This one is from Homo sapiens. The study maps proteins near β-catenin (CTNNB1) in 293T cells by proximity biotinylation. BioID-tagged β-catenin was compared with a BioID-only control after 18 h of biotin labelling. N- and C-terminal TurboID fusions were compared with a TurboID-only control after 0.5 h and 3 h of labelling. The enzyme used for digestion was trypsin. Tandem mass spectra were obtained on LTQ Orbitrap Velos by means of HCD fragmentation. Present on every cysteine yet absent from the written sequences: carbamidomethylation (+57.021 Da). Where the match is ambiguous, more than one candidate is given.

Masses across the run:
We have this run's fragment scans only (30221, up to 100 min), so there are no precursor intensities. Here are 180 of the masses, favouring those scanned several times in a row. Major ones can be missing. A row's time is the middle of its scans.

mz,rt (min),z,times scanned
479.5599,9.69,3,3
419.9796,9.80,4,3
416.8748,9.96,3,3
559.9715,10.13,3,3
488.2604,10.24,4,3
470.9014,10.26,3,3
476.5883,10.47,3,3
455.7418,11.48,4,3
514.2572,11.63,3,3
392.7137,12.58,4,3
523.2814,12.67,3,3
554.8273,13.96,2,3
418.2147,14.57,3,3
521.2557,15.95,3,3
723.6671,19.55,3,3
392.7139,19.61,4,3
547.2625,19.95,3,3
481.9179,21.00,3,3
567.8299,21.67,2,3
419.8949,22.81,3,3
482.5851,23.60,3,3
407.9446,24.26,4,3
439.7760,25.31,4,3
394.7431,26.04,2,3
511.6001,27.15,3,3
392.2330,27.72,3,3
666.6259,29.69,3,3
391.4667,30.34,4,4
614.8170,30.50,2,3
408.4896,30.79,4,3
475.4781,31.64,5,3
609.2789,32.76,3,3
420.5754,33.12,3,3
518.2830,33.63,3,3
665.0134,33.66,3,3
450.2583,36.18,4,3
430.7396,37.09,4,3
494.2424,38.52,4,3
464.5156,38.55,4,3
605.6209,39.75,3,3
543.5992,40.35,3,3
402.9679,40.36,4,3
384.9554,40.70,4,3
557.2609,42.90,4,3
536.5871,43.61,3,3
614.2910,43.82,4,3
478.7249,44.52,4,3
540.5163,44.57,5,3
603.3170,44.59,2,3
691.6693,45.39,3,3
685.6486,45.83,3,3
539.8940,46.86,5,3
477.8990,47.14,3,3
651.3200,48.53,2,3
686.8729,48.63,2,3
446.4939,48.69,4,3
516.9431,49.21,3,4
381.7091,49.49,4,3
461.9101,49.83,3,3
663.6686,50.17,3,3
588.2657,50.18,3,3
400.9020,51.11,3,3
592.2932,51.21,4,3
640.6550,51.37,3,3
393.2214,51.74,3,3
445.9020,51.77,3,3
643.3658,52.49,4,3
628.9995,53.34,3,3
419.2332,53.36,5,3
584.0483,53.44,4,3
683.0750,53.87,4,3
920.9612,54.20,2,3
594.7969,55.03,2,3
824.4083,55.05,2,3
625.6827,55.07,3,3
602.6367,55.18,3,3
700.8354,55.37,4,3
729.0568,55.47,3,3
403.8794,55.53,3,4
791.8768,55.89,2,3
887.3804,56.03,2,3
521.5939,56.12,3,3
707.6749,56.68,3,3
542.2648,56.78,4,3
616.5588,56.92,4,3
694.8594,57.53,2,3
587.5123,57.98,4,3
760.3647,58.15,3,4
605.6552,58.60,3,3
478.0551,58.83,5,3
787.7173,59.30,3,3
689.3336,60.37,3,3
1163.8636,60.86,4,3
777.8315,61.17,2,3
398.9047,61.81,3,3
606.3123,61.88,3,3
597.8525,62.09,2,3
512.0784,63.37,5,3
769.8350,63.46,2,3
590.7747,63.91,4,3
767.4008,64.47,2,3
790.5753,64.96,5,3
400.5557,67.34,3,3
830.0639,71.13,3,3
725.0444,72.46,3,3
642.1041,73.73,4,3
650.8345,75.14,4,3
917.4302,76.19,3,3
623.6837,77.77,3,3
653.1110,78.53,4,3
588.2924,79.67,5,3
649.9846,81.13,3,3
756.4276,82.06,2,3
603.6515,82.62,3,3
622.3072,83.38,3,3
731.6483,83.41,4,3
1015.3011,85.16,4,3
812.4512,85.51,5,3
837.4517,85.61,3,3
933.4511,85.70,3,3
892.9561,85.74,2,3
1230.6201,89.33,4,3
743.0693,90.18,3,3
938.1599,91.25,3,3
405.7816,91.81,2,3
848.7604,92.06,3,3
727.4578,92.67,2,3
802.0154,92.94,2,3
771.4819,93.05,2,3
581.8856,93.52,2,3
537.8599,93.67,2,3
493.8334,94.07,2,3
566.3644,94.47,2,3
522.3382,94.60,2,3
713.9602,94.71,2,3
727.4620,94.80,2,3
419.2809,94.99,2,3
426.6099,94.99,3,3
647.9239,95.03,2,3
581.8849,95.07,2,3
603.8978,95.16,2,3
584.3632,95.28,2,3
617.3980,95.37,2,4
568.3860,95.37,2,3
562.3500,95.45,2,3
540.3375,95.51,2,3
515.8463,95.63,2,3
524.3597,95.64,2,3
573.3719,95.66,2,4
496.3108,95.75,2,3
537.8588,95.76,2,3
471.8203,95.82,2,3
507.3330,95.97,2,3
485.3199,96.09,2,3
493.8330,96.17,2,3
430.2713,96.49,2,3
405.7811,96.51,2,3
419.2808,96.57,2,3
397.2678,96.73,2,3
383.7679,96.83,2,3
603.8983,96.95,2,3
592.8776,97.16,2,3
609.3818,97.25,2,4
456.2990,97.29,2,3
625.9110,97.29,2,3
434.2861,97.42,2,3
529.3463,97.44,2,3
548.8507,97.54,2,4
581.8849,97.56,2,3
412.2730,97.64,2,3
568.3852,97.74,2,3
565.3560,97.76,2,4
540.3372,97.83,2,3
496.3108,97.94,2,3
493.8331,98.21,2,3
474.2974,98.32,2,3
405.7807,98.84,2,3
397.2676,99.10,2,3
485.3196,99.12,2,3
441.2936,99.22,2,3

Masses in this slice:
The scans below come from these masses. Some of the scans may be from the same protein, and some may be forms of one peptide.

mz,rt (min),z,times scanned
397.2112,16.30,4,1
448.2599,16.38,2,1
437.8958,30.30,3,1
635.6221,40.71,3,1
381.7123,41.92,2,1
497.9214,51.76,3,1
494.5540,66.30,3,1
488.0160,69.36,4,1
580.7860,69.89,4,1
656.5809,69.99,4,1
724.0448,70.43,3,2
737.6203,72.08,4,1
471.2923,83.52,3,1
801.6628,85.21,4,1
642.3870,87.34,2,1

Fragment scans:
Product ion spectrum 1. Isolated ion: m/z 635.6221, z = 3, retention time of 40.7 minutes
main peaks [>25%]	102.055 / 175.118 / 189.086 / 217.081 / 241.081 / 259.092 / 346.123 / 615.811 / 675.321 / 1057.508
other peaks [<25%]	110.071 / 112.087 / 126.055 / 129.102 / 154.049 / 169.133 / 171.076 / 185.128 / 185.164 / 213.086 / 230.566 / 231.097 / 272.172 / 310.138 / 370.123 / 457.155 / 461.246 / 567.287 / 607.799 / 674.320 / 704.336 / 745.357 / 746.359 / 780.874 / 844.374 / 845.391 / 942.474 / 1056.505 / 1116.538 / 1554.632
Fragment annotation: y1 +R (175.118), y8^2+ (461.246), y10^2+ +PD (567.287), y11^2+ +P (615.811), b2 +SE (217.081), b3 +E (346.123), y10-17 (1116.538), b4-18 (457.155), a2 (189.086), internal PPD (310.138), imm. E (102.055), imm. R-17 (112.087)
Best hit: SEEEEAPPDGAVAEYRR
Match confidence: 0.90
From: Spliceosome-associated protein CWC27 homolog (CWC27, Q6UX04)

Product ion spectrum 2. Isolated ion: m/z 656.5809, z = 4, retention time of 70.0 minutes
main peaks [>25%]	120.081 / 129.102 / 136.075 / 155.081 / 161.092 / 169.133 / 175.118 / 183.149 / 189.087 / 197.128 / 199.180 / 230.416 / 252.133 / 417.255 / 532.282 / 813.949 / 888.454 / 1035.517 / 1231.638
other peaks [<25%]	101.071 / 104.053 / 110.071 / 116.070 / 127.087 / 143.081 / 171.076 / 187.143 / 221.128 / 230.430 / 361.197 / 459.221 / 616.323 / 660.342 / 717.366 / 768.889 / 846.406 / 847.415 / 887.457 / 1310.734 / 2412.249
Fragment annotation: y4 (417.255), y5 +D (532.282), y6 +Q (660.342), y8 +DL (888.454), y9 +F (1035.517), y11 +PV (1231.638), y11^2+ (616.323), b2 +TS (189.087), y1-18 (129.102), b2-18 (171.076), a2 (161.092), internal PVFD (459.221), imm. Q (101.071), imm. M (104.053), imm. F (120.081)
Best hit: TSGPESSMKVTSSIPVFDLQDGGRK
Match confidence: 0.90
From: Pogo transposable element with ZNF domain (POGZ, Q7Z3K3)

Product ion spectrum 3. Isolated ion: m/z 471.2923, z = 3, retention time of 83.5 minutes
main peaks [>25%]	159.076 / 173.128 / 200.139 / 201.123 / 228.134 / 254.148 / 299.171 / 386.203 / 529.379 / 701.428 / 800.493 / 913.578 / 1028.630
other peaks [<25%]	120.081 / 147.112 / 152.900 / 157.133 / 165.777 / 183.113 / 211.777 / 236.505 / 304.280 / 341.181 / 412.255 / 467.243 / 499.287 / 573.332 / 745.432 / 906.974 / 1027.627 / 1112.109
Fragment annotation: y1 +K (147.112), y4 +LLR (529.379), y6 +GD (701.428), y7 +V (800.493), y8 +I (913.578), y9 +N (1027.627), b2 +IS (201.123), b5 +ALN (499.287), y3-17^2+ (200.139), b2-18 (183.113), b3-18 (254.148), a2 (173.128), internal SA (159.076), internal LN (228.134), internal ALN (299.171), internal SALN (386.203), internal ALNI (412.255)
Best hit: ISALNIVGDLLRK
Match confidence: 0.99
From: Nuclear distribution protein nudE homolog 1 (NDE1, Q9NXR1) (or a close relative)

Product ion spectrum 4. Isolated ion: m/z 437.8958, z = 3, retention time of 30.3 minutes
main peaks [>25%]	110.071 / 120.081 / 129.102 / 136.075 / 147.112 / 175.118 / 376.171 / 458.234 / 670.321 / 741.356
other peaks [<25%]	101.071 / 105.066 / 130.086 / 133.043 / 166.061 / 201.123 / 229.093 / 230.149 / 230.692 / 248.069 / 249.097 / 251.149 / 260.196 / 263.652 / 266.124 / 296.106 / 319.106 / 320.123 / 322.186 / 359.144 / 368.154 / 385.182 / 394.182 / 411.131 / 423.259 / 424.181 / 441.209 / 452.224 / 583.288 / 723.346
Fragment annotation: y1 +K (147.112), y2 +L (260.196), y3 +Y (423.259), y4 +C (583.288), y5 +S (670.321), y6 +A (741.356), b2 +TK (230.149), b4 +NN (458.234), y1-18 (129.102), y1-17 (130.086), y6-18 (723.346), b4-17 (441.209), internal ASC (319.106), internal SCY (411.131), imm. C(cam) (133.043), imm. Y (136.075)
Best hit: TKNNLASCYLK
Match confidence: 0.99
From: Kinesin light chain 2 (KLC2, Q9H0B6) (or a close relative)

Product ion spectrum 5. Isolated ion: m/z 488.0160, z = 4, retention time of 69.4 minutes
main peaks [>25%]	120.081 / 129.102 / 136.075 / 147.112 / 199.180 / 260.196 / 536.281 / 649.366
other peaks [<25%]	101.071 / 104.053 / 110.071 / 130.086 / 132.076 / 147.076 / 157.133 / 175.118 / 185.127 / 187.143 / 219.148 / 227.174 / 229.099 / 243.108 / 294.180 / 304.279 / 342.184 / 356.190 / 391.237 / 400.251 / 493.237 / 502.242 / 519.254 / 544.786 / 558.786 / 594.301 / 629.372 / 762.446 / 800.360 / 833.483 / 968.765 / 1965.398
Fragment annotation: y1 +K (147.112), y2 +F (294.180), y4 +NQ (536.281), y5 +L (649.366), y6 +L (762.446), y7 +A (833.483), b9^2+ (502.242), b10^2+ +L (558.786), b11^2+ +A (594.301), y1-18 (129.102), y1-17 (130.086), y4-17 (519.254), b4-18 (356.190), b9-18^2+ (493.237), internal LA-28 (157.133), internal LA (185.127), internal LL-28 (199.180), internal LL (227.174), internal NQ (243.108), imm. Q (101.071), imm. F (120.081)
Best hit: KGTSREDQTLALLNQFK
Match confidence: 0.90
From: Spliceosome-associated protein CWC27 homolog (CWC27, Q6UX04)

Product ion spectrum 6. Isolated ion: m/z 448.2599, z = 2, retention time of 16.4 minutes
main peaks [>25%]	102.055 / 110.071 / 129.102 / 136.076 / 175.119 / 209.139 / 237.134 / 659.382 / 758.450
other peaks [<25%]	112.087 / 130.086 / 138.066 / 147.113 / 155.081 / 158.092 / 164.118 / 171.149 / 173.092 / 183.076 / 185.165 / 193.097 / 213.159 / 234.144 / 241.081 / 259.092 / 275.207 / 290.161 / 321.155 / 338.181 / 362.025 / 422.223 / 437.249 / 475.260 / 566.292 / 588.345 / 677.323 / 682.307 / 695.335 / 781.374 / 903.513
Fragment annotation: y1 +R (175.119), y5 (475.260), y6 +L (588.345), y7 +A (659.382), y8 +V (758.450), b2 +HV (237.134), y1-17 (158.092), b3-18 (290.161), a2 (209.139), imm. H (110.071), imm. R-17 (112.087)
Best hit: HVALSVGGR
Match confidence: 0.99
From: NudC domain-containing protein 2 (NUDCD2, Q8WVJ2)

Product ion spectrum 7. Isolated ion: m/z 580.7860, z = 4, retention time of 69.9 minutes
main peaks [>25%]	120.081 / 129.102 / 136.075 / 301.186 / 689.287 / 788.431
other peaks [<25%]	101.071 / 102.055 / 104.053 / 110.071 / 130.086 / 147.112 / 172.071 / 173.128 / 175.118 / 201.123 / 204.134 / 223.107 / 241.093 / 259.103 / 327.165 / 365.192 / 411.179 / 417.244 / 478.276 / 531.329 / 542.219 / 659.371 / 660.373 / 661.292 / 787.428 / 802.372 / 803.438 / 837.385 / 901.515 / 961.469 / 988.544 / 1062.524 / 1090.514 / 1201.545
Fragment annotation: y1 +K (147.112), y2 +G (204.134), y3 +P (301.186), b3 +CLH (411.179), b4 +M (542.219), b5 +F (689.287), b6 +L (802.372), y1-18 (129.102), y1-17 (130.086), a5 (661.292), imm. Q (101.071), imm. E (102.055), imm. M (104.053), imm. H (110.071), imm. F (120.081), imm. Y (136.075)
Best hit: CLHMFLQEEAIDRNYVPGK
Match confidence: 0.90
From: Sorting nexin-12 (SNX12, Q9UMY4)

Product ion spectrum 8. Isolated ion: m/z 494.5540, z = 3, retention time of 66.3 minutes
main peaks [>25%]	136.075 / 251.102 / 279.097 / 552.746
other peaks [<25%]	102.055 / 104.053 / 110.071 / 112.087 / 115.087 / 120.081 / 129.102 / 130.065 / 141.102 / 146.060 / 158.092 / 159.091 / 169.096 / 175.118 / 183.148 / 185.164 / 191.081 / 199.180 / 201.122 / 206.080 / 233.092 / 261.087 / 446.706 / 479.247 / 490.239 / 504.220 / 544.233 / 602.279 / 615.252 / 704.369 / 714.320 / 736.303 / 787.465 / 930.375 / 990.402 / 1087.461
Fragment annotation: y1 +R (175.118), y3 +WE (490.239), y5 +MD (736.303), y6^2+ +R (446.706), y7^2+ +D (504.220), y8^2+ +P (552.746), y9^2+ +V (602.279), b2 +DY (279.097), y1-17 (158.092), y7-17 (990.402), y8-17 (1087.461), y8-17^2+ (544.233), b2-18 (261.087), a2 (251.102), internal PDRMD (615.252), imm. E (102.055), imm. M (104.053), imm. R-17 (112.087), imm. Y (136.075), imm. W (159.091)
Best hit: DYVPDRMDWER
Match confidence: 0.99
From: YLP motif-containing protein 1 (YLPM1, P49750)

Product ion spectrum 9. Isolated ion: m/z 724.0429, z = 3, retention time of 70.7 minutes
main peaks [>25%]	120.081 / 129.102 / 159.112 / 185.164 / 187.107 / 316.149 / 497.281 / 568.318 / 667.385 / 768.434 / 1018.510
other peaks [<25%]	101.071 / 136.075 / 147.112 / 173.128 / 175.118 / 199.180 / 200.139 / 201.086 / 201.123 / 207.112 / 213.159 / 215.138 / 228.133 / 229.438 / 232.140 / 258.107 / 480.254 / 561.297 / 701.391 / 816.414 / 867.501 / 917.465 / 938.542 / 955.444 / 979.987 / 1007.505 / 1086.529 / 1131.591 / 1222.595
Fragment annotation: y1 +K (147.112), y5 (561.297), b2 +LV (213.159), y1-18 (129.102), a2 (185.164), imm. Q (101.071)
Best hit: LVQENQWLREELAGTQQK
Match confidence: 0.60
From: Kinesin light chain 2 (KLC2, Q9H0B6), if the peptide is right

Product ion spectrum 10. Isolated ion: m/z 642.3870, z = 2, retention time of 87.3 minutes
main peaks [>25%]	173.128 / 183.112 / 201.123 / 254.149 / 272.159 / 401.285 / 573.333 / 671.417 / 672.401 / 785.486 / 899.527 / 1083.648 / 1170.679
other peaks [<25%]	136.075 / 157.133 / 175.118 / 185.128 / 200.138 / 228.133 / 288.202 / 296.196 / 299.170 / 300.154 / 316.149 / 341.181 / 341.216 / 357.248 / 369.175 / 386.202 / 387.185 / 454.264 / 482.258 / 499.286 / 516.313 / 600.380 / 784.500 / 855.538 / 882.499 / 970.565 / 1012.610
Relative to scan 3, this peptide measures about 128.10 Da lighter. Shared peaks include scan 3's b2 and b5. Moved by the same mass: scan 3's y4 to 401.285 (y3 here), y6 to 573.333 (y5 here), y7 to 672.401 (y6 here), y8 to 785.486 (y7 here), y9 to 899.527 (y8 here).
Fragment annotation: y1 +R (175.118), y2 +L (288.202), y3 +L (401.285), y4 +D (516.313), y5 +G (573.333), y6 +V (672.401), y7 +I (785.486), y8 +N (899.527), y9 +L (1012.610), y10 +A (1083.648), y11 +S (1170.679), b2 +IS (201.123), b3 +A (272.159), b5 +LN (499.286), y8-17 (882.499), b2-18 (183.112), b3-18 (254.149), b5-17 (482.258), a2 (173.128), internal AL-28 (157.133), internal AL (185.128), internal LN-28 (200.138), internal LN (228.133), internal ALN (299.170), internal LNI (341.216), internal SALN (386.202)
Best hit: ISALNIVGDLLR
Match confidence: 0.99
From: Nuclear distribution protein nudE homolog 1 (NDE1, Q9NXR1) (or a close relative)

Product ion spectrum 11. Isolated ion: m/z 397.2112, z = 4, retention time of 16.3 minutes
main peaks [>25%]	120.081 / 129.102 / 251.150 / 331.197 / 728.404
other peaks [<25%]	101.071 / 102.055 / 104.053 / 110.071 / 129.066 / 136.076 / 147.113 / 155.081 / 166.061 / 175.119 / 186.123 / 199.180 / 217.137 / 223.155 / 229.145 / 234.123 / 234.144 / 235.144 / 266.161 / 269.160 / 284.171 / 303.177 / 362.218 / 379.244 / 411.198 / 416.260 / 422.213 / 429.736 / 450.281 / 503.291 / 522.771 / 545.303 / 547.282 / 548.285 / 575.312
Fragment annotation: y1 +R (175.119), y3 +FK (450.281), y6^2+ +HRD (429.736), y8^2+ +AD (522.771), y4-17 (548.285), b4-18 (411.198), a1 (101.071), imm. H (110.071), imm. F (120.081)
Best hit: QSNVIADHRDFKR
Match confidence: 0.90
From: YLP motif-containing protein 1 (YLPM1, P49750)

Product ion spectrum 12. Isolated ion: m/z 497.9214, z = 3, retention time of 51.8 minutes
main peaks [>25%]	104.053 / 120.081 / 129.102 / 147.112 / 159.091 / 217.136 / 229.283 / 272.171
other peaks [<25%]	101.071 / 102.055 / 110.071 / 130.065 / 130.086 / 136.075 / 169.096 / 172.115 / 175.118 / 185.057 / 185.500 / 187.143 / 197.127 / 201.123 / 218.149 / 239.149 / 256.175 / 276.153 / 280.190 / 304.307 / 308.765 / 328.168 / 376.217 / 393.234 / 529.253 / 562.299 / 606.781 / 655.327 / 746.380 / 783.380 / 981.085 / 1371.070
Fragment annotation: y1 +K (147.112), y2 +A (218.149), y4 +SA (376.217), y5 +W (562.299), b2 +VR (256.175), b3 +H (393.234), b5 +FD (655.327), b5^2+ (328.168), b6 +Q (783.380), y1-18 (129.102), y1-17 (130.086), y2-17 (201.123), b2-17 (239.149), b2-17^2+ (120.081), imm. Q (101.071), imm. H (110.071), imm. W (159.091)
Best hit: VRHFDQFWSAAK
Match confidence: 0.99
From: YLP motif-containing protein 1 (YLPM1, P49750)

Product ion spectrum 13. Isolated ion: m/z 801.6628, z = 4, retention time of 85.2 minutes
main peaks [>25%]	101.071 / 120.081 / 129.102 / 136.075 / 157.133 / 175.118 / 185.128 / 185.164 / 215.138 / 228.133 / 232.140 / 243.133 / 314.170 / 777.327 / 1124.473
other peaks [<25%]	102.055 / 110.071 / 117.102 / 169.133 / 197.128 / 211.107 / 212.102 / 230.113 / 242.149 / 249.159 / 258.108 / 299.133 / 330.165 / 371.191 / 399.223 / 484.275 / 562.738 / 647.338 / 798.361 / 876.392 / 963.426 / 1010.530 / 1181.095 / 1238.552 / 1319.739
Fragment annotation: y1 +R (175.118), y2 +G (232.140), y10 (1124.473), y10^2+ (562.738), b10 (1010.530), b13 +PLV (1319.739), a2 (185.164), internal PGG (212.102), internal LGG (228.133), internal IQE (371.191), internal IQEI (484.275), imm. Q (101.071), imm. E (102.055), imm. Y (136.075)
Best hit: VLGGINRNEGPLVYIQEIIPGGDCYKDGR selected as M+1
Match confidence: 0.55
From: Syntaxin-binding protein 4 (STXBP4, Q6ZWJ1), if the peptide is right

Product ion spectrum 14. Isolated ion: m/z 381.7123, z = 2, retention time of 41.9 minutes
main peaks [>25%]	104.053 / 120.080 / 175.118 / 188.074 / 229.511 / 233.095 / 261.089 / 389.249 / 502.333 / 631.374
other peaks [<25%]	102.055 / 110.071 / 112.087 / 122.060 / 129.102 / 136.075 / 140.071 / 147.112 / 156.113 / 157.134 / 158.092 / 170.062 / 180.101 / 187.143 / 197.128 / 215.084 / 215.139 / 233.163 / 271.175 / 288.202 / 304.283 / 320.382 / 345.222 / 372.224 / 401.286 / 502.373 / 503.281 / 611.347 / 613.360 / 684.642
Fragment annotation: y1 +K (147.112), y4 +GKG (389.249), y5 +L (502.333), y6 +E (631.374), b2 +ME (261.089), y1-18 (129.102), y4-17 (372.224), y6-18 (613.360), a2 (233.095), imm. E (102.055), imm. M (104.053)
Best hit: MELGKGK
Match confidence: 0.95
From: WD repeat and coiled-coil-containing protein (WDCP, Q9H6R7)

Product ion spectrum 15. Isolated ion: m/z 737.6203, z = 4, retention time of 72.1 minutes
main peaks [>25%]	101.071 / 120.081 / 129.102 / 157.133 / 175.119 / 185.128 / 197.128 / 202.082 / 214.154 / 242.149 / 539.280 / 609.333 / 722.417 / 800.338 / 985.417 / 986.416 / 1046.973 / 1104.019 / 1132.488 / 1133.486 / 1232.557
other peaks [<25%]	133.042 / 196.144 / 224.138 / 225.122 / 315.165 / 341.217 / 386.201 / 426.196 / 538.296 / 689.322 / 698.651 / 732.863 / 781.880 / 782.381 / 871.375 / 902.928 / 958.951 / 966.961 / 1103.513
Fragment annotation: y1 +R (175.119), y10^2+ (689.322), y12^2+ +GK (781.880), y14^2+ +NQ (902.928), y15^2+ +Q (966.961), y16^2+ +C (1046.973), y17^2+ +L (1103.513), b2 +QL (242.149), b2-18 (224.138), b2-17 (225.122), b4-17 (426.196), b5-18 (538.296), b5-17 (539.280), b6-18 (609.333), b7-18 (722.417), a1 (101.071), a2 (214.154), precursor-17^4+ (732.863), internal LA-28 (157.133), internal LA (185.128), internal SN (202.082), internal LSN (315.165), internal SNLA (386.201), imm. C(cam) (133.042), y12^2+ isotope (782.381), y17^2+ isotope (1104.019)
Best hit: QLSNLALLCQNQGKAEEVEYYYRR selected as M+2
Match confidence: 0.90
From: Kinesin light chain 2 (KLC2, Q9H0B6)

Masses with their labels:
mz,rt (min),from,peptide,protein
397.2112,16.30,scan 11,QSNVIADHRDFKR,YLPM1
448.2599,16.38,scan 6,HVALSVGGR,NUDCD2
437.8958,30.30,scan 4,TKNNLASCYLK,KLC2 (or a close relative)
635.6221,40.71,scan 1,SEEEEAPPDGAVAEYRR,CWC27
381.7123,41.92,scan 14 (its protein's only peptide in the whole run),MELGKGK,WDCP (rests on one peptide)
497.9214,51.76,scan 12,VRHFDQFWSAAK,YLPM1
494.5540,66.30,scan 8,DYVPDRMDWER,YLPM1
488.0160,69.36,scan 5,KGTSREDQTLALLNQFK,CWC27
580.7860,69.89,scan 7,CLHMFLQEEAIDRNYVPGK,SNX12
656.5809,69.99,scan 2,TSGPESSMKVTSSIPVFDLQDGGRK,POGZ
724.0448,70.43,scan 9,LVQENQWLREELAGTQQK (uncertain),"KLC2, if the peptide is right"
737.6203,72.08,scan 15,QLSNLALLCQNQGKAEEVEYYYRR selected as M+2,KLC2
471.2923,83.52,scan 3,ISALNIVGDLLRK,NDE1 (or a close relative)
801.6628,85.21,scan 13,VLGGINRNEGPLVYIQEIIPGGDCYKDGR selected as M+1 (uncertain),"STXBP4, if the peptide is right"
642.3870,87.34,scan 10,ISALNIVGDLLR,NDE1 (or a close relative)

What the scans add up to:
- Scans 1 and 5: 2 peptides of Spliceosome-associated protein CWC27 homolog (CWC27, Q6UX04). These scans cover residues 346-362 and 377-393 of its 472 residues.
- Scans 3 and 10: 2 peptides of Nuclear distribution protein nudE homolog 1 (NDE1, Q9NXR1). These scans cover residues 251-263 of its 335 residues. Each could also come from a close relative.
- Scans 4 and 15: 2 peptides of Kinesin light chain 2 (KLC2, Q9H0B6). These scans cover residues 326-349 and 368-378 of its 622 residues. 1 of the peptides could also come from a close relative. Scan 9 may belong here too.
- Scans 8, 11 and 12: 3 peptides of YLP motif-containing protein 1 (YLPM1, P49750). These scans cover residues 1388-1398, 1699-1711 and 1938-1949 of its 2146 residues.